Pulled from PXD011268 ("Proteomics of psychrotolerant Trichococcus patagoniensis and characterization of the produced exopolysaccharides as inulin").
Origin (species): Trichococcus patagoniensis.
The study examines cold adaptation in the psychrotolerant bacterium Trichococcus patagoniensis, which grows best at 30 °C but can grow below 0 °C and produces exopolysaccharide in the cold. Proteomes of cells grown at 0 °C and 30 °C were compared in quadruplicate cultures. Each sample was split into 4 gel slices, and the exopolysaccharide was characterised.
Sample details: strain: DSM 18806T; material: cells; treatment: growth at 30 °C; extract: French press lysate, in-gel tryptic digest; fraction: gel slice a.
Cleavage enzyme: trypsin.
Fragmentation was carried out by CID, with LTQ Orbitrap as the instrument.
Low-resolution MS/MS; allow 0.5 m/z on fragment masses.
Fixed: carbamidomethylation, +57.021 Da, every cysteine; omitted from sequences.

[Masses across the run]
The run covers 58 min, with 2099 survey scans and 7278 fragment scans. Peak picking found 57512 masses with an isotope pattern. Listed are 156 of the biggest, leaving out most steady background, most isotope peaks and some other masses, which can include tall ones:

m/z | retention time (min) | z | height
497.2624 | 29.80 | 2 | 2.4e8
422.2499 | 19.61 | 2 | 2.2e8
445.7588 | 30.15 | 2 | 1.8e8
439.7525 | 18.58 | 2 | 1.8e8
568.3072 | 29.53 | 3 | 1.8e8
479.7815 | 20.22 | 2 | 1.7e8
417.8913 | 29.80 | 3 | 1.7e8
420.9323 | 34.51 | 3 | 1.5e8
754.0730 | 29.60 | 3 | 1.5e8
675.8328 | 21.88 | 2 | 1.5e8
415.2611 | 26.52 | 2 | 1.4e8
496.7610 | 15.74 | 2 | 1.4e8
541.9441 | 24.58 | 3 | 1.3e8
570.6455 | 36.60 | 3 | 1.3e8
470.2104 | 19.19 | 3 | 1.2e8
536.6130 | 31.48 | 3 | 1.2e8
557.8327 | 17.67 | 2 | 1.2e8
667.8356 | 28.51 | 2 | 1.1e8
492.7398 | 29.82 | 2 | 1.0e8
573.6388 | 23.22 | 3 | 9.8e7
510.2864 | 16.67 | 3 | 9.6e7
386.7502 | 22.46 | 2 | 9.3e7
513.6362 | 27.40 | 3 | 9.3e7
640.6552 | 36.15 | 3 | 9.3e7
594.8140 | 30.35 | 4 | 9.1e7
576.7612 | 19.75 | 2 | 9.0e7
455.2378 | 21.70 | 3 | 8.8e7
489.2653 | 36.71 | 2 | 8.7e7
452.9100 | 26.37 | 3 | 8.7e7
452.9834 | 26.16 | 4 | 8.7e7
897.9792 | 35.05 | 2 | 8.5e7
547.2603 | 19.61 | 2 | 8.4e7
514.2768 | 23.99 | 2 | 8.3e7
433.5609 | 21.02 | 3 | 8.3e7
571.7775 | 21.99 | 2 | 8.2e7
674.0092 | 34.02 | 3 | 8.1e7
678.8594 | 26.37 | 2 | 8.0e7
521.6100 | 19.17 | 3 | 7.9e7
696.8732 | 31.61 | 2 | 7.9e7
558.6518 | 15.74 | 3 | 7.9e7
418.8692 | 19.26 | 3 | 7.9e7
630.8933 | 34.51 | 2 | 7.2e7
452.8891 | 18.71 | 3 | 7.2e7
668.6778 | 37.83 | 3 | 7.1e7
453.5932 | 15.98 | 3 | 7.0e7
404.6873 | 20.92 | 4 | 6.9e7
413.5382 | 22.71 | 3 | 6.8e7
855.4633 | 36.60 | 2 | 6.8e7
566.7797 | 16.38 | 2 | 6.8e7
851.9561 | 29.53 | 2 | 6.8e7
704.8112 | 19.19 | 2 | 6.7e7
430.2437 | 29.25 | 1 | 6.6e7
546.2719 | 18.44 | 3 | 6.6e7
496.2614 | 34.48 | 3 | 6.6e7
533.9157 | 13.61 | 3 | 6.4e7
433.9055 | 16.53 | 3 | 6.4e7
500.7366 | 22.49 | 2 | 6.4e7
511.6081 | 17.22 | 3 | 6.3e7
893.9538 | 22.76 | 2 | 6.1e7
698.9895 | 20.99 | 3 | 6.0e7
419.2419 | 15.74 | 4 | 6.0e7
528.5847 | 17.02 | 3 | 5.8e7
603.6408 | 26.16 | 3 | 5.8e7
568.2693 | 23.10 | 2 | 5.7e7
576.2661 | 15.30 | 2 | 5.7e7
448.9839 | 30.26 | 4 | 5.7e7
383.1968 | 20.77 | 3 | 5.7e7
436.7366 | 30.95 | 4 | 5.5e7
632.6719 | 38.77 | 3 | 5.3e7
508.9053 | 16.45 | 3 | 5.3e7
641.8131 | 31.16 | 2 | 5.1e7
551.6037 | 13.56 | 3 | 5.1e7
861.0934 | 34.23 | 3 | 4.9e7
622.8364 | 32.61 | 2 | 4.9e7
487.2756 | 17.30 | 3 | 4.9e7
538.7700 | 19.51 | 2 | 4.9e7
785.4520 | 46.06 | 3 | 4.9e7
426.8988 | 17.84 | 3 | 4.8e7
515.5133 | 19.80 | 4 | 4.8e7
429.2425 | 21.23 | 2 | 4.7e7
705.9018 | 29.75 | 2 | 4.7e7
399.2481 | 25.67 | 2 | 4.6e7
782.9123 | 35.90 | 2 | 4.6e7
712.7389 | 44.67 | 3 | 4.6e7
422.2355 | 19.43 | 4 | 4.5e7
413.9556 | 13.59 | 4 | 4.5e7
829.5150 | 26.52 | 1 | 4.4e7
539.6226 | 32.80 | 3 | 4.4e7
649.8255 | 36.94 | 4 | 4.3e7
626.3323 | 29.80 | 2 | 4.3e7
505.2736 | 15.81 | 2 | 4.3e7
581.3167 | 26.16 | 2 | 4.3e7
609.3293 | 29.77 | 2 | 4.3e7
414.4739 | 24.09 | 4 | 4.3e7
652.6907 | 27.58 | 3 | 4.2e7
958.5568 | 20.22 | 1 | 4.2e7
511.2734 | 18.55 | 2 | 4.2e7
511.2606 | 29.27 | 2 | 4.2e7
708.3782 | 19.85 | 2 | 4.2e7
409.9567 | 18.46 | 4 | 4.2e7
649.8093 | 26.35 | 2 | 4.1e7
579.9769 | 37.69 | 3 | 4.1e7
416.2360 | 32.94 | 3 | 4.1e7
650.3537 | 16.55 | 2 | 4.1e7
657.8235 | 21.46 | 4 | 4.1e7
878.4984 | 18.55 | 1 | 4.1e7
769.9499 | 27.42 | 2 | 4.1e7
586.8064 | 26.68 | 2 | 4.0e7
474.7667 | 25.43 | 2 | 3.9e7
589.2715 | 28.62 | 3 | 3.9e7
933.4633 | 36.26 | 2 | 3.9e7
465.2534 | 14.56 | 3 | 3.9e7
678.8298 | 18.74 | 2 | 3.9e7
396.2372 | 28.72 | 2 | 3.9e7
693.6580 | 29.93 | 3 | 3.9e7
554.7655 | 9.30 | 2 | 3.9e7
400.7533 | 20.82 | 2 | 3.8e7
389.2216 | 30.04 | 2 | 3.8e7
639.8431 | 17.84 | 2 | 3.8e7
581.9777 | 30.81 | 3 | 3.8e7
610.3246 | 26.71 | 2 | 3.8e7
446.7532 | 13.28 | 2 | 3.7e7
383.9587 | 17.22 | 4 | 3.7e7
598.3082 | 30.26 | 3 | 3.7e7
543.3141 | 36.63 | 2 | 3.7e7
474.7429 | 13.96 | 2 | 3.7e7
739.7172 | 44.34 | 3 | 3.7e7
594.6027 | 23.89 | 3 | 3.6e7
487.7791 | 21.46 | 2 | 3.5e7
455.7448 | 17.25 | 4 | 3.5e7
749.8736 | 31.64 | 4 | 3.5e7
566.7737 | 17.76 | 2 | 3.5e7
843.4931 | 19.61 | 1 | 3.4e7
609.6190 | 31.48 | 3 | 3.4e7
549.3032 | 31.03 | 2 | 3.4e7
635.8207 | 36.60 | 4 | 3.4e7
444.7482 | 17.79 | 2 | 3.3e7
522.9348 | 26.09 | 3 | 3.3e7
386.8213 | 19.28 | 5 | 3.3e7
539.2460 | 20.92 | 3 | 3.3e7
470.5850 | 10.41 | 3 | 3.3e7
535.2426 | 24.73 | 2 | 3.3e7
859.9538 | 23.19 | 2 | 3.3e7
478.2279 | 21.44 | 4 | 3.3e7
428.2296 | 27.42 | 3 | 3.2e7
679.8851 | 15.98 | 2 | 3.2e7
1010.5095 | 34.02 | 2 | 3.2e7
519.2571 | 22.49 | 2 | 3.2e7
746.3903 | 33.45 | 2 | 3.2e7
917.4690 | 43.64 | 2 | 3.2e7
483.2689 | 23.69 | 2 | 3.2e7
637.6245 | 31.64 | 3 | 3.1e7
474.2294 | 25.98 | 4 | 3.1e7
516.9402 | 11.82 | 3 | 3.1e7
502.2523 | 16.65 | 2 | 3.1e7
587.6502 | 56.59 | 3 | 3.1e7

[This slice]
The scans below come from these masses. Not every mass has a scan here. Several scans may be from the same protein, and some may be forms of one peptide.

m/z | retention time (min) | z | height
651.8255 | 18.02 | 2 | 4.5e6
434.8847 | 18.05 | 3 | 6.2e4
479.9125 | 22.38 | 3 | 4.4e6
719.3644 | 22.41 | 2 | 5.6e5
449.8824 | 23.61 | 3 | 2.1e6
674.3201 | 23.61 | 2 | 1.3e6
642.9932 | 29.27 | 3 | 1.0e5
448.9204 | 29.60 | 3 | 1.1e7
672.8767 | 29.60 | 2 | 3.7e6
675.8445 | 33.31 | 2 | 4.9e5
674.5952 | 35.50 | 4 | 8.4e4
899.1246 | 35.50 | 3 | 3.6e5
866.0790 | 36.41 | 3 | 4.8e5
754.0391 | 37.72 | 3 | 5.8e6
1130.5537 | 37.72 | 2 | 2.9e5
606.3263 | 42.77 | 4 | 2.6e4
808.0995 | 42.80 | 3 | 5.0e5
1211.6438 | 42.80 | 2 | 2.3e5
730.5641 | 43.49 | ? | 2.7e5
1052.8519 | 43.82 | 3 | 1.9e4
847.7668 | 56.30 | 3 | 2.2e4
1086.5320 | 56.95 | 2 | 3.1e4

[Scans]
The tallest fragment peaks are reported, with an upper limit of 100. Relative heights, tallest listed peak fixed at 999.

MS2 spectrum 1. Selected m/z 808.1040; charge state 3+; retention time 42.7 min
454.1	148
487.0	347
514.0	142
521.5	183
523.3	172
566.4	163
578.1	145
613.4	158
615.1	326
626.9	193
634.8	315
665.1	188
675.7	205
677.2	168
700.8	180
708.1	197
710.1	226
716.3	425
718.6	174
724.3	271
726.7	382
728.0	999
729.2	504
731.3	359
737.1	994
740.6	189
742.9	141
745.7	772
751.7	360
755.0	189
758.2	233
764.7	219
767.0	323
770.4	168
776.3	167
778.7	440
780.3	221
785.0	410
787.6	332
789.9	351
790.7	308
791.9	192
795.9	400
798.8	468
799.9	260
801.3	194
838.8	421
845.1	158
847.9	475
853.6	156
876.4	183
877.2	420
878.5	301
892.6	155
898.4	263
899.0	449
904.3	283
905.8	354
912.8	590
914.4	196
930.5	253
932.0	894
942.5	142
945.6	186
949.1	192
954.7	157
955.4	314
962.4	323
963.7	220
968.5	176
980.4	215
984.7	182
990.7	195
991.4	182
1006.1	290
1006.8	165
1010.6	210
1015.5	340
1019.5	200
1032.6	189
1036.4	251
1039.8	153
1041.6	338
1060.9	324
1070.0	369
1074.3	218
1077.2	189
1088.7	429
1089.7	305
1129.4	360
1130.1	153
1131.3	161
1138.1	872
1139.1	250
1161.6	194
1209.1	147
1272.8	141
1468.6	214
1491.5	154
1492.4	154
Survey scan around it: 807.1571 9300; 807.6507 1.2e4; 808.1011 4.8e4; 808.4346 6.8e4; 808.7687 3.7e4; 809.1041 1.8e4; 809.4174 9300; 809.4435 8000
Fragment assignments: 728.0 is b7 | 745.7 is y15²⁺ | 847.9 is y17²⁺ | 1088.7 is b22²⁺ | 716.3 is y6 | 785.0 is b8 | 1070.0 is y21²⁺ | 1129.4 is b23-H2O²⁺ | 487.0 is y4 | 615.1 is y5 | 955.4 is y19²⁺ | 904.3 is b19²⁺ | 898.4 is y18²⁺ | 710.1 is b7-H2O | 1074.3 is y10 | 1019.5 is y20²⁺ | 626.9 is b6 | 1032.6 is b21²⁺ | 968.5 is b20²⁺ | 1131.3 is y11 | 853.6 is b18²⁺ | 514.0 is b5
Suggested sequence: ALVTELTGFGSQSGGSTLTQQLVK
Match confidence: 99%
Protein: Penicillin-binding protein (C8U37_109114, A0A2T5IKJ1)

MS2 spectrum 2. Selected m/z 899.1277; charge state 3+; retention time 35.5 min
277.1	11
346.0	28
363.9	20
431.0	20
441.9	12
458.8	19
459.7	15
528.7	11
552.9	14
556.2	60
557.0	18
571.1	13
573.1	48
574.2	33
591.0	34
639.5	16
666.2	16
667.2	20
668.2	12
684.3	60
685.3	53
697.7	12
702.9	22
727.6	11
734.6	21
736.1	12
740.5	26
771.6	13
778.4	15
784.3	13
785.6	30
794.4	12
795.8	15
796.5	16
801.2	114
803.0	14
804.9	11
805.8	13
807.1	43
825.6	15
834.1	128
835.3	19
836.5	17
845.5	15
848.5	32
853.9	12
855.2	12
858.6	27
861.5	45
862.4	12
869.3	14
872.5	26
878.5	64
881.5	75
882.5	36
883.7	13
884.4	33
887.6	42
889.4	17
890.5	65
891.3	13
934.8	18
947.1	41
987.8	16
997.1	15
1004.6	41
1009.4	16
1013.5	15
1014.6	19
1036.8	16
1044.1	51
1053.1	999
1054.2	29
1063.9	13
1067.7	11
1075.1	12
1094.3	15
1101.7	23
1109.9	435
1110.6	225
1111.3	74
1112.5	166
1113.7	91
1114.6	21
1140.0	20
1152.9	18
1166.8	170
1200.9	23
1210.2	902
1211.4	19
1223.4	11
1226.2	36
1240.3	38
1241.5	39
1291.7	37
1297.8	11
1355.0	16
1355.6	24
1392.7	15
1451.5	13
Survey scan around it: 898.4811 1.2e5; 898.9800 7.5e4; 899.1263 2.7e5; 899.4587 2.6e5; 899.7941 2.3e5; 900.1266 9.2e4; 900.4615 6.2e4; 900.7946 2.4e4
Fragment assignments: 1053.1 is y19²⁺ | 1210.2 is y22²⁺ | 1109.9 is y20²⁺ | 1166.8 is y21²⁺ | 834.1 is y15²⁺ | 801.2 is y22-H2O³⁺ | 1044.1 is y19-H2O²⁺ | 947.1 is y17²⁺ | 1004.6 is y18²⁺ | 1291.7 is y23²⁺
Suggested sequence: IYSINPDILGTDQTHQQPEGIVEK
Match confidence: 99%
Protein: Penicillin-binding protein (C8U37_109114, A0A2T5IKJ1)

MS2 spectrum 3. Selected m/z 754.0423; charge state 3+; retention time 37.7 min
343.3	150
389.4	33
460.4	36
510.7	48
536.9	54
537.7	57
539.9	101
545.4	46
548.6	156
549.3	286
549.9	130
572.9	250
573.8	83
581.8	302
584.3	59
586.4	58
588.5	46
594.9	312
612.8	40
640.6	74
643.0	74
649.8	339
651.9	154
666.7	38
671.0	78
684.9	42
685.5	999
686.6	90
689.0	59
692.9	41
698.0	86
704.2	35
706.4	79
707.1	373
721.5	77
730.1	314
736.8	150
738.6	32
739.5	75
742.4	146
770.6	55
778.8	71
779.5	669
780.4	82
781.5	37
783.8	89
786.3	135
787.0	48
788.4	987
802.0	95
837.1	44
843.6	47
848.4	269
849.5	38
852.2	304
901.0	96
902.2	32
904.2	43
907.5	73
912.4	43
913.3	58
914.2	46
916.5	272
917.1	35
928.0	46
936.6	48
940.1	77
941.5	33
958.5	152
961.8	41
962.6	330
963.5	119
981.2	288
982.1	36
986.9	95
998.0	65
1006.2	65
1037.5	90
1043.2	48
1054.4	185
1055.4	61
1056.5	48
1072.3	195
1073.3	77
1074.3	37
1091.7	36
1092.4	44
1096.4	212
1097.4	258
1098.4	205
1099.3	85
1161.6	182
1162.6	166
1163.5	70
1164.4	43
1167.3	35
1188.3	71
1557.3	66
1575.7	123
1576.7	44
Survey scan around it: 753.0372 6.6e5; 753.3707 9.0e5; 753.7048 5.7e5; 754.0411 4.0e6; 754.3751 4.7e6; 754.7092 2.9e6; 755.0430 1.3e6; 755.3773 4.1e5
Fragment assignments: 685.5 is y6 | 788.4 is b13²⁺ | 779.5 is b13-H2O²⁺ | 707.1 is b12²⁺ | 649.8 is b11²⁺ | 962.6 is y8 | 730.1 is y12²⁺ | 594.9 is y10²⁺ | 852.2 is y14²⁺ | 981.2 is y16²⁺ | 916.5 is y15²⁺ | 848.4 is y7 | 1054.4 is b9-H2O | 651.9 is y11²⁺ | 958.5 is b8 | 343.3 is y6²⁺ | 786.3 is y13²⁺ | 1575.7 is b13 | 963.5 is y8 M+1 | 901.0 is b15²⁺ | 986.9 is b17²⁺ | 686.6 is y6 M+1 | 1037.5 is y17²⁺ | 698.0 is b12-H2O²⁺ | 1055.4 is b9-H2O M+1 | 536.9 is b9²⁺ | 936.6 is b16²⁺ | 588.5 is y5 | 1576.7 is b13 M+1 | 849.5 is y7 M+1 | 1091.7 is y9 | 460.4 is y4 | 389.4 is y3
Suggested sequence: EGLEEMLRNPENYPQATIR
Match confidence: 99%
Protein: Formate acetyltransferase (C8U37_10680, A0A2T5IM95)

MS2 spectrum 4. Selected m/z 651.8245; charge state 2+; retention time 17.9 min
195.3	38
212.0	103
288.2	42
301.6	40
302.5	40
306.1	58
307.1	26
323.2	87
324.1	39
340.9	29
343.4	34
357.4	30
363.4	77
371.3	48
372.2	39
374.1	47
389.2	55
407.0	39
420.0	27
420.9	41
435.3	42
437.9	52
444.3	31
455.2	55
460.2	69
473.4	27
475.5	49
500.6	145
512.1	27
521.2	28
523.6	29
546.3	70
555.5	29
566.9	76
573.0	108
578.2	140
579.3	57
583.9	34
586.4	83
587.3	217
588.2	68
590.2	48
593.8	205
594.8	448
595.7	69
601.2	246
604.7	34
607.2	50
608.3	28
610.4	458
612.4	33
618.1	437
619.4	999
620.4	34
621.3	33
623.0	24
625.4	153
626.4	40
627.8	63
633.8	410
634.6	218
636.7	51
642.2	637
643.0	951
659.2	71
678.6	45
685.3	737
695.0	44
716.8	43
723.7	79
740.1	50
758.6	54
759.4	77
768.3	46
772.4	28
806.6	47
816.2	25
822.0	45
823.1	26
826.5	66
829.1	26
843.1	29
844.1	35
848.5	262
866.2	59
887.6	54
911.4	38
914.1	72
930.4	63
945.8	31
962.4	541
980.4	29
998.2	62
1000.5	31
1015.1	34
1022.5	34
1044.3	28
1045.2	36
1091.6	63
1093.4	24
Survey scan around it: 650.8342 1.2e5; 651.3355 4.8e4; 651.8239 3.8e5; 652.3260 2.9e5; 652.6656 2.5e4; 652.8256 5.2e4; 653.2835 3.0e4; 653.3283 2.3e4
Against scan 3, this peptide measures about 957.47 Da lighter. The peaks in common include that scan's y3, y4, y6, y7, y8 and y10²⁺. Moved by the same mass: that scan's b13 to 618.1 (b5 here).
Fragment assignments: 643.0 is precursor-H2O²⁺ | 685.3 is y6 | 962.4 is y8 | 594.8 is y10²⁺ | 618.1 is b5 | 848.5 is y7 | 601.2 is b5-NH3 | 212.0 is b2 | 460.2 is y4 | 455.2 is b4 | 389.2 is y3 | 288.2 is y2
Suggested sequence: NPENYPQATIR
Match confidence: 99%
Protein: Formate acetyltransferase (C8U37_10680, A0A2T5IM95)

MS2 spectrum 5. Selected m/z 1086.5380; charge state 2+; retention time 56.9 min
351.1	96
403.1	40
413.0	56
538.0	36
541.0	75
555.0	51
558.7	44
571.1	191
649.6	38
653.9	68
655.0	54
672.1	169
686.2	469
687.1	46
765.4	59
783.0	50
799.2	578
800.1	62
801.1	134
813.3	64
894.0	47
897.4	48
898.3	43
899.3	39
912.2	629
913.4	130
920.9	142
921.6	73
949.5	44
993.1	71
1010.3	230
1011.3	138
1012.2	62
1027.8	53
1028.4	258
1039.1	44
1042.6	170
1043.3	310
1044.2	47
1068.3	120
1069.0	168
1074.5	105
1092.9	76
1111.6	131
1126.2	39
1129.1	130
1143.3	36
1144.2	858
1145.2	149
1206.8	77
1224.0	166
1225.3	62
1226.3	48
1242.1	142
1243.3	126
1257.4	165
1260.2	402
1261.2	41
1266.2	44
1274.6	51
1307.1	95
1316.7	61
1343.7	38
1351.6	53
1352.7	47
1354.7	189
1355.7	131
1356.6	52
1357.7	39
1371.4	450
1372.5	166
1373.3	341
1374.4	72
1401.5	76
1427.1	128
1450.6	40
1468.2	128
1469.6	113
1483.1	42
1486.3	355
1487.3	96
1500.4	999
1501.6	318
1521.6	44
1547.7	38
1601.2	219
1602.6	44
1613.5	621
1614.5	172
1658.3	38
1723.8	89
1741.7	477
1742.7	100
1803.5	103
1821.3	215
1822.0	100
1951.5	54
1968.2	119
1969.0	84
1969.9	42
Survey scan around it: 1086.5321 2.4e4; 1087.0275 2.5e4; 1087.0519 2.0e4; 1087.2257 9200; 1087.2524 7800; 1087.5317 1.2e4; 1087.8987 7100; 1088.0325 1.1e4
Fragment assignments: 1500.4 is y13 | 1144.2 is y10 | 912.2 is y8 | 1613.5 is y14 | 799.2 is y7 | 1741.7 is y15 | 686.2 is y6 | 1371.4 is y12 | 1260.2 is b11 | 1486.3 is b13 | 1373.3 is b12 | 1501.6 is y13 M+1 | 1043.3 is y9 | 1028.4 is b9 | 1010.3 is b9-H2O | 571.1 is y5 | 1614.5 is y14 M+1 | 672.1 is b6 | 1372.5 is y12 M+1 | 1257.4 is y11 | 1145.2 is y10 M+1 | 920.9 is y16²⁺ | 1242.1 is b11-H2O | 801.1 is b7 | 913.4 is y8 M+1 | 1129.1 is b10 | 1469.6 is b13-NH3 | 1803.5 is b16-H2O | 1742.7 is y15 M+1 | 1487.3 is b13 M+1 | 351.1 is y3 | 1723.8 is y15-H2O | 541.0 is b5-H2O | 1374.4 is b12 M+1 | 800.1 is y7 M+1 | 413.0 is b4-H2O | 1951.5 is b17-NH3 | 783.0 is b7-H2O | 1044.2 is y9 M+1 | 687.1 is y6 M+1 | 1261.2 is b11 M+1 | 403.1 is a4 | 1126.2 is y10-H2O
Suggested sequence: ESDVQIENLTMLLDGYFGK
Match confidence: 99%
Protein: Formate acetyltransferase (C8U37_10680, A0A2T5IM95)

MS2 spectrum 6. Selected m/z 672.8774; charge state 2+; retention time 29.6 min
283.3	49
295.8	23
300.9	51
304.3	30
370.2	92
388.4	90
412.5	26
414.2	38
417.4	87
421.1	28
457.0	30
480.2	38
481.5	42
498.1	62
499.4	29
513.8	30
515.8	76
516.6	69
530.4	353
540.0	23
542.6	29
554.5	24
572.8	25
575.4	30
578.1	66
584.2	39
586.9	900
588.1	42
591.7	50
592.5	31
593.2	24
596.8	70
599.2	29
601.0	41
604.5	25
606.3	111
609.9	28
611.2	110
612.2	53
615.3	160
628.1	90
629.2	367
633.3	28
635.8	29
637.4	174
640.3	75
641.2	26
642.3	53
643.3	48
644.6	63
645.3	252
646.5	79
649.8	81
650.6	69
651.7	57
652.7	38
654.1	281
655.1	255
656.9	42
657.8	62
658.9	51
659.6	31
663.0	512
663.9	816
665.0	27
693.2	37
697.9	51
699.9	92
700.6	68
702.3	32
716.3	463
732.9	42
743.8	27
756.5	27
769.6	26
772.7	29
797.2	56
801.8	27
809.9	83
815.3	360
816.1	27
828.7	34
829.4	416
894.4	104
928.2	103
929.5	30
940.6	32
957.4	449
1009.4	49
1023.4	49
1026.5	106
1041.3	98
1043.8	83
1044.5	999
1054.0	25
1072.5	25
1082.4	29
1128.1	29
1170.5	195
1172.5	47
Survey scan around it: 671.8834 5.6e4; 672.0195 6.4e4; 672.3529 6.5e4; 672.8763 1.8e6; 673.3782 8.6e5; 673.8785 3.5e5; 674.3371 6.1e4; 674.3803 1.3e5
Fragment assignments: 1044.5 is y9 | 586.9 is y10²⁺ | 663.9 is precursor-H2O²⁺ | 716.3 is y6 | 957.4 is y8 | 829.4 is y7 | 629.2 is b6 | 815.3 is b8 | 530.4 is y4 | 645.3 is y5 | 1170.5 is b11 | 637.4 is y11²⁺ | 611.2 is b6-H2O | 1026.5 is y9-H2O | 928.2 is b9 | 1041.3 is b10 | 370.2 is b4-H2O | 628.1 is y5-NH3 or y11-H2O²⁺ | 417.4 is y3 | 498.1 is b5-H2O | 797.2 is b8-H2O | 300.9 is b3 | 1023.4 is b10-H2O | 1172.5 is y10
Suggested sequence: ATKSQIADLLER
Match confidence: 99%
Protein: Formate acetyltransferase (C8U37_10680, A0A2T5IM95)

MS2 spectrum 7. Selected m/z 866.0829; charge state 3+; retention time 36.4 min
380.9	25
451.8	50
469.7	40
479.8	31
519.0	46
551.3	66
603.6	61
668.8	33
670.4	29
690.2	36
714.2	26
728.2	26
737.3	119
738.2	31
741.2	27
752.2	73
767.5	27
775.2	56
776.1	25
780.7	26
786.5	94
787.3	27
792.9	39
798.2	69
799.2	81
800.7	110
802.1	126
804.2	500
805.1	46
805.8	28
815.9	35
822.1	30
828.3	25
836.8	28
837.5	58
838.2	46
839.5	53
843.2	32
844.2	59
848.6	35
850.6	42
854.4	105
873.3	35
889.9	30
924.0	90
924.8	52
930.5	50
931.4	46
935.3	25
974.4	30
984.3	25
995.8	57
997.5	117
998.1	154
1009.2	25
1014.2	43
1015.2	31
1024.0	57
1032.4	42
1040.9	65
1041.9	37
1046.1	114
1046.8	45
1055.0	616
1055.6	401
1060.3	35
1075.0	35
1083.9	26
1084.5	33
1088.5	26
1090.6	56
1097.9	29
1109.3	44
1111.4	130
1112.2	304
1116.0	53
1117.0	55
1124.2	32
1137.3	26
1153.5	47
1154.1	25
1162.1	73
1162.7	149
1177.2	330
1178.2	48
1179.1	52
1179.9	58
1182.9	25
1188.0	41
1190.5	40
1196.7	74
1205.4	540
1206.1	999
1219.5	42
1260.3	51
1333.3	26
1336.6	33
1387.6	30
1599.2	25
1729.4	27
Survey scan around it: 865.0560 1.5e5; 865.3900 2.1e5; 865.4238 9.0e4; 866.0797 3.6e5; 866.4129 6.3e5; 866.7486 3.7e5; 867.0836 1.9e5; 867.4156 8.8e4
Fragment assignments: 1055.0 is y18²⁺ | 1205.4 is y21²⁺ | 804.2 is y21³⁺ | 1177.2 is b21²⁺ | 1111.4 is y19²⁺ | 802.1 is y14²⁺ | 737.3 is y6 | 997.5 is y17²⁺ | 1046.1 is y18-H2O²⁺ | 924.0 is y16²⁺ | 1162.1 is y20²⁺ | 551.3 is y5 | 930.5 is b17²⁺ | 668.8 is b12²⁺ | 1336.6 is b12 | 738.2 is y6 M+1 | 1088.5 is y9
Suggested sequence: SVSTIDFEDVKDGS[Formyl]SYTWAVHPK
Match confidence: 60%
Could also be: SVSTIDFEDVKDGSS[Formyl]YTWAVHPK, 25%; anything else, 15%
Positional isomers that this scan does not fully resolve.
Protein: Formate acetyltransferase (C8U37_10680, A0A2T5IM95)

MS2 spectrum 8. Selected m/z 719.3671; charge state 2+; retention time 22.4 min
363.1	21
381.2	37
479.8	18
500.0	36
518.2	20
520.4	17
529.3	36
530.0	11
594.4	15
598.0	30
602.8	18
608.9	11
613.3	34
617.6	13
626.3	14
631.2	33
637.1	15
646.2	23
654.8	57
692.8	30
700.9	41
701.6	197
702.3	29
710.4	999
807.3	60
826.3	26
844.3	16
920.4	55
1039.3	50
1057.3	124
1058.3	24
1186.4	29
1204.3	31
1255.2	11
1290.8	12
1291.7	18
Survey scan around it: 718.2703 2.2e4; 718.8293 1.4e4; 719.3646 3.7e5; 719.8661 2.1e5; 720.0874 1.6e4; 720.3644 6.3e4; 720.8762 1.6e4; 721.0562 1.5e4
Fragment assignments: 710.4 is precursor-H2O²⁺ | 1057.3 is b10 or y9 | 807.3 is y7 | 654.8 is y12²⁺ | 920.4 is y8 | 500.0 is b5-H2O | 613.3 is b6-H2O | 631.2 is b6 | 1204.3 is b11 | 598.0 is y10²⁺ | 1186.4 is b11-H2O | 826.3 is b8-H2O | 844.3 is b8
Suggested sequence: EGGHHLNVNVFSK
Match confidence: 99%
Protein: Formate acetyltransferase (C8U37_10680, A0A2T5IM95)

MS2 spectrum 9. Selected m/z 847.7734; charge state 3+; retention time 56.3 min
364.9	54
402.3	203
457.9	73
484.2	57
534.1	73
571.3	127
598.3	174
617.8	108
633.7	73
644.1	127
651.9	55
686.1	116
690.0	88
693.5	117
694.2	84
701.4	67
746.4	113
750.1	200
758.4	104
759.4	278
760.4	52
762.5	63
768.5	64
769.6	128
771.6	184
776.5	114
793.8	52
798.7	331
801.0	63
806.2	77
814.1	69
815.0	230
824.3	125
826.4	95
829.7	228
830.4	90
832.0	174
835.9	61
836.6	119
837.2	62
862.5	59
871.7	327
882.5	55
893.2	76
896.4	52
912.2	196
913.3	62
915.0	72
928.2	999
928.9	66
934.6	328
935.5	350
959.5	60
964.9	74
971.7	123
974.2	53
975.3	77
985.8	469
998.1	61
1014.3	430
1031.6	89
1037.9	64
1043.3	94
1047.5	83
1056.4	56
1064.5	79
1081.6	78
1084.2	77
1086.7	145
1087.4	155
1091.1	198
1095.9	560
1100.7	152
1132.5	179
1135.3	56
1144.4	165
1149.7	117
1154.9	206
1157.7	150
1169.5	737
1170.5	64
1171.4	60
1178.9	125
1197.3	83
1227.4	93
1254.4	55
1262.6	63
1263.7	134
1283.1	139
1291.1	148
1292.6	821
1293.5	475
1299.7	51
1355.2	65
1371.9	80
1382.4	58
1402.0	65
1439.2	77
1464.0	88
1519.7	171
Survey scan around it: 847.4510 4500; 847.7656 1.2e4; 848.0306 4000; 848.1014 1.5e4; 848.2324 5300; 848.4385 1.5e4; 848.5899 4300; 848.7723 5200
Relative to scan 5, the neutral mass is about 369.24 Da heavier. Shared peaks include scan 5's y5, y6, y8, y9 and y10.
Fragment assignments: 928.2 is b9 or b17²⁺ | 1169.5 is b21²⁺ | 1095.9 is b20²⁺ | 985.8 is b18²⁺ | 1014.3 is b19²⁺ | 871.7 is y15²⁺ or b16²⁺ | 750.1 is b14²⁺ | 912.2 is y8 | 1144.4 is y10 | 1086.7 is y19²⁺ | 571.3 is y5 | 1178.9 is y21²⁺ | 824.3 is y22³⁺ | 686.1 is y6 | 1043.3 is y9 | 913.3 is y8 M+1
Suggested sequence: ALGKESDVQIENLTMLLDGYFGK
Match confidence: 99%
Protein: Formate acetyltransferase (C8U37_10680, A0A2T5IM95)

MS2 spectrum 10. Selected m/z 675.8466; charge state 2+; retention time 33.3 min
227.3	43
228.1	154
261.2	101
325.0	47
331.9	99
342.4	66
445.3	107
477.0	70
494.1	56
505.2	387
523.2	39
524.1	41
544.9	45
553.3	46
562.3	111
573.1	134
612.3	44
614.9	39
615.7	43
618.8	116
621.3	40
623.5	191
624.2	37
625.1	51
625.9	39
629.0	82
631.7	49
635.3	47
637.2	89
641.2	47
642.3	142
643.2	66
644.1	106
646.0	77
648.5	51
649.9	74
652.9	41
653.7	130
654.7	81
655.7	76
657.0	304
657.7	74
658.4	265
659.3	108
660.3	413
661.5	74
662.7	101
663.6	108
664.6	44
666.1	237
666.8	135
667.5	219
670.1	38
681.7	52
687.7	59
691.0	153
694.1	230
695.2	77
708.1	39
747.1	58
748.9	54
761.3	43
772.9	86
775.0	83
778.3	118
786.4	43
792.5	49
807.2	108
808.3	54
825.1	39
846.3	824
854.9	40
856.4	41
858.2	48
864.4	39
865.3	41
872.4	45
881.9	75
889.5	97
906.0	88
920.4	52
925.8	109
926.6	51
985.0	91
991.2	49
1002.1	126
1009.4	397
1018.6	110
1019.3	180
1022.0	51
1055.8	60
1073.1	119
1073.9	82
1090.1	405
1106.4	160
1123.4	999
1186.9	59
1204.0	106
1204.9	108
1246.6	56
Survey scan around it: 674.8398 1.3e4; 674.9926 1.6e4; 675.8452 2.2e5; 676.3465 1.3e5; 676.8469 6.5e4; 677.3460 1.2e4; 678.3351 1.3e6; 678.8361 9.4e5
Fragment assignments: 1123.4 is y9 | 846.3 is y7 | 660.3 is y6 | 1090.1 is b9 | 1009.4 is y8 | 505.2 is b4 | 1019.3 is b8 | 1106.4 is y9-NH3 | 228.1 is b2 | 691.0 is b5 | 666.8 is precursor-H2O²⁺ | 573.1 is y5 | 778.3 is b6 | 618.8 is y10²⁺ | 562.3 is y9²⁺ | 445.3 is y4 | 261.2 is y2 | 331.9 is y3 | 661.5 is y6 M+1 | 477.0 is a4 | 325.0 is b3-NH3 | 761.3 is b6-NH3
Suggested sequence: NLNYWSQIANK
Match confidence: 99%
Protein: Penicillin-binding protein (C8U37_109114, A0A2T5IKJ1)

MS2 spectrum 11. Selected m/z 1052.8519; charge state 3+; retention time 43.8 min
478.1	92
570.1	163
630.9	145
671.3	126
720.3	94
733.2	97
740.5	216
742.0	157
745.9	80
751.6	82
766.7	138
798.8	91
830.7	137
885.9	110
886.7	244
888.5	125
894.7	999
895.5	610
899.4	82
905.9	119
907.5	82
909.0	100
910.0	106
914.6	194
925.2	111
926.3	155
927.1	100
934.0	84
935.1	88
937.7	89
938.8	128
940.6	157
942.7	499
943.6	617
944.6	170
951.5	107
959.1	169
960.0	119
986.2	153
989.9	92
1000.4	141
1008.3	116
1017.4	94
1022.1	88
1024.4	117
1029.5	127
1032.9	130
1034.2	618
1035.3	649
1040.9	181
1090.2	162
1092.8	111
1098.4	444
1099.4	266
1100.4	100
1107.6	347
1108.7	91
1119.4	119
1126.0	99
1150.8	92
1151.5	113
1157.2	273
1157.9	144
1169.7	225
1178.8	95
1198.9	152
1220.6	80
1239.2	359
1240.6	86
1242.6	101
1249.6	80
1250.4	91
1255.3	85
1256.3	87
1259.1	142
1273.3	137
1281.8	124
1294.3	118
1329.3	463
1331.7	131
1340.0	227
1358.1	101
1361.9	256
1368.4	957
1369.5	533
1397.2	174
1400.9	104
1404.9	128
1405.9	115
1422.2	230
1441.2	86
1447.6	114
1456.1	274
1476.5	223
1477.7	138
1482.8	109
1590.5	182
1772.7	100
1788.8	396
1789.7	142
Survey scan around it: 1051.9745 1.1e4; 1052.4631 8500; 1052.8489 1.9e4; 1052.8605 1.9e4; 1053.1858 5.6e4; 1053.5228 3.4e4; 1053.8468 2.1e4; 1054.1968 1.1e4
Fragment assignments: 894.7 is y16²⁺ | 1368.4 is b12 | 1035.3 is b10-H2O | 1369.5 is b12 M+1 | 942.7 is b17²⁺ | 1329.3 is y12 | 1098.4 is b20-H2O²⁺ | 1788.8 is y16 | 1239.2 is b11 | 1107.6 is b20²⁺ | 1456.1 is b26²⁺ | 1157.2 is y10 | 1422.2 is y25²⁺ | 1340.0 is b24²⁺ | 1476.5 is y13 | 1590.5 is y14 | 959.1 is y17²⁺ | 570.1 is b5 | 742.0 is y6 | 1789.7 is y16 M+1 | 1000.4 is b18²⁺ | 1477.7 is y13 M+1 | 1358.1 is y24²⁺ | 733.2 is b13²⁺ | 478.1 is y4 | 1255.3 is y11-NH3 | 1249.6 is b23-H2O²⁺
Suggested sequence: ISIKQPDGTLWEPTNFGDTISNTYMTAR
Match confidence: 99%
Protein: Penicillin-binding protein (C8U37_109114, A0A2T5IKJ1)

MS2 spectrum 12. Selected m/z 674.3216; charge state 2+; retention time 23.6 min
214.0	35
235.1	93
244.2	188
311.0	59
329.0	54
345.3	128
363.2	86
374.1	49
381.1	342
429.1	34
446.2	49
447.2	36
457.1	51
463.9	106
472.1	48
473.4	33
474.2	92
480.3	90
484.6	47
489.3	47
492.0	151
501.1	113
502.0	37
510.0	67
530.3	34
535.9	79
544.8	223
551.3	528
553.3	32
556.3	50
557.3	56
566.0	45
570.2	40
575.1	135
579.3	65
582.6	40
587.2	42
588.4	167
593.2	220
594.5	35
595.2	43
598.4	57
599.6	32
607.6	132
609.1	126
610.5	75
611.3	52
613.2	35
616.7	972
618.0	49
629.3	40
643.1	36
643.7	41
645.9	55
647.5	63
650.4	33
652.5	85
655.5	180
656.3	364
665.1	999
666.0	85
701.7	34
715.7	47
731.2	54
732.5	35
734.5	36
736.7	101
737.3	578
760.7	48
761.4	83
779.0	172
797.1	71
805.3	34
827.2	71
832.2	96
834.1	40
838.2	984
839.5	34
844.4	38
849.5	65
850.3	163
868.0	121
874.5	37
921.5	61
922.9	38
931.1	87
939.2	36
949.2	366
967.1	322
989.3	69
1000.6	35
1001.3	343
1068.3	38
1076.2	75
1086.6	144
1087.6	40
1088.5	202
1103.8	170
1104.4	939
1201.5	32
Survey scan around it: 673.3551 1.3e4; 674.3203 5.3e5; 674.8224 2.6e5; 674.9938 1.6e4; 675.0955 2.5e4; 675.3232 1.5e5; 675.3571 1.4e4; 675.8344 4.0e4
Fragment assignments: 665.1 is precursor-H2O²⁺ | 838.2 is y7 | 616.7 is y11²⁺ | 1104.4 is b10 | 737.3 is y6 | 551.3 is y5 | 949.2 is b9-H2O | 1001.3 is y8 | 381.1 is y3 | 544.8 is y9²⁺ | 593.2 is b6-H2O | 1088.5 is y9 | 244.2 is y2 | 588.4 is y10²⁺ | 850.3 is b8-H2O | 492.0 is b5-H2O | 868.0 is b8 | 501.1 is y8²⁺ | 480.3 is y4 | 363.2 is y3-H2O | 797.1 is b7 | 510.0 is b5 | 329.0 is b4-H2O | 1201.5 is b11
Suggested sequence: DGSSYTWAVHPK
Match confidence: 99%
Protein: Formate acetyltransferase (C8U37_10680, A0A2T5IM95)

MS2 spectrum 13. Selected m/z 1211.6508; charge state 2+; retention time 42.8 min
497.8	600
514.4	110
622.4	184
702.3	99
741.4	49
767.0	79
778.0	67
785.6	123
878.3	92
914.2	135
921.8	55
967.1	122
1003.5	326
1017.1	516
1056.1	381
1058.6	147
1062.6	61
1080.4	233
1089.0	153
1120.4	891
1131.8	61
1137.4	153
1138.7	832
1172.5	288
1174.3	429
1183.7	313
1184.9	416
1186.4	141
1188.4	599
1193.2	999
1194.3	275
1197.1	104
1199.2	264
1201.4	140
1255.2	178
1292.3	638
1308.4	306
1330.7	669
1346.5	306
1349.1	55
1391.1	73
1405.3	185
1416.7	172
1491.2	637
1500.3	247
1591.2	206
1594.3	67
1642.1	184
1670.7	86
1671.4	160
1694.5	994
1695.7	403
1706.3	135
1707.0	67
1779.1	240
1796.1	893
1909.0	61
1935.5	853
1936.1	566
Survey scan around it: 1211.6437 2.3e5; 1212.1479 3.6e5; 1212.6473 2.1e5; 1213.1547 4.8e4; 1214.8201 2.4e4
Fragment assignments: 1694.5 is y17 | 1695.7 is y17 M+1 | 1346.5 is y13 | 1405.3 is b15 | 1058.6 is b11-H2O | 1186.4 is b12-H2O | 1201.4 is y12-NH3 | 914.2 is b9-H2O | 785.6 is b8 | 514.4 is b5 | 767.0 is b8-H2O | 1707.0 is b18 | 1909.0 is y19
Suggested sequence: ALVTELTGFGSQSGGSTLTQQLVK
Match confidence: 90%
Protein: Penicillin-binding protein (C8U37_109114, A0A2T5IKJ1)

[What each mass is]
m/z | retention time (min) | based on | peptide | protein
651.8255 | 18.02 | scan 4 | NPENYPQATIR | Formate acetyltransferase (A0A2T5IM95)
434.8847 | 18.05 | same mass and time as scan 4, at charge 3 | NPENYPQATIR | Formate acetyltransferase (A0A2T5IM95)
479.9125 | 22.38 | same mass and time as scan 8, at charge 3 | EGGHHLNVNVFSK | Formate acetyltransferase (A0A2T5IM95)
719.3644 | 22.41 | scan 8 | EGGHHLNVNVFSK | Formate acetyltransferase (A0A2T5IM95)
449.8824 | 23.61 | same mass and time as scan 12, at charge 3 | DGSSYTWAVHPK | Formate acetyltransferase (A0A2T5IM95)
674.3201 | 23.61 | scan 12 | DGSSYTWAVHPK | Formate acetyltransferase (A0A2T5IM95)
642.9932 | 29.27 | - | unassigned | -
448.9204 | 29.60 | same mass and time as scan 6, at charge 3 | ATKSQIADLLER | Formate acetyltransferase (A0A2T5IM95)
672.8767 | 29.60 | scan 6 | ATKSQIADLLER | Formate acetyltransferase (A0A2T5IM95)
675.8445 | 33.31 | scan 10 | NLNYWSQIANK | Penicillin-binding protein (A0A2T5IKJ1)
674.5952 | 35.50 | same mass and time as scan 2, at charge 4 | IYSINPDILGTDQTHQQPEGIVEK | Penicillin-binding protein (A0A2T5IKJ1)
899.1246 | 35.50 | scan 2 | IYSINPDILGTDQTHQQPEGIVEK | Penicillin-binding protein (A0A2T5IKJ1)
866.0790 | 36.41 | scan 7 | SVSTIDFEDVKDGS[Formyl]SYTWAVHPK (site uncertain) | Formate acetyltransferase (A0A2T5IM95)
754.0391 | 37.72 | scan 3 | EGLEEMLRNPENYPQATIR | Formate acetyltransferase (A0A2T5IM95)
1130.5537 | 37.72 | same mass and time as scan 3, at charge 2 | EGLEEMLRNPENYPQATIR | Formate acetyltransferase (A0A2T5IM95)
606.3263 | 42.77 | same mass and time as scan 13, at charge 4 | ALVTELTGFGSQSGGSTLTQQLVK | Penicillin-binding protein (A0A2T5IKJ1)
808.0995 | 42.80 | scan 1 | ALVTELTGFGSQSGGSTLTQQLVK | Penicillin-binding protein (A0A2T5IKJ1)
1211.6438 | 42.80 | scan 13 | ALVTELTGFGSQSGGSTLTQQLVK | Penicillin-binding protein (A0A2T5IKJ1)
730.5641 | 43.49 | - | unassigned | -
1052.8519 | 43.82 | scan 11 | ISIKQPDGTLWEPTNFGDTISNTYMTAR | Penicillin-binding protein (A0A2T5IKJ1)
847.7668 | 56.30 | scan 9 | ALGKESDVQIENLTMLLDGYFGK | Formate acetyltransferase (A0A2T5IM95)
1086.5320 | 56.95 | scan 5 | ESDVQIENLTMLLDGYFGK | Formate acetyltransferase (A0A2T5IM95)

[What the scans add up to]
- Scans 1, 2, 10, 11 and 13: 4 peptides of Penicillin-binding protein (C8U37_109114, A0A2T5IKJ1). These scans cover residues 205-228, 544-571 and 759-793 of its 913 residues.
- Scans 3, 4, 5, 6, 7, 8, 9 and 12: 8 peptides of Formate acetyltransferase (C8U37_10680, A0A2T5IM95). These scans cover residues 651-728 and 739-750 of its 756 residues.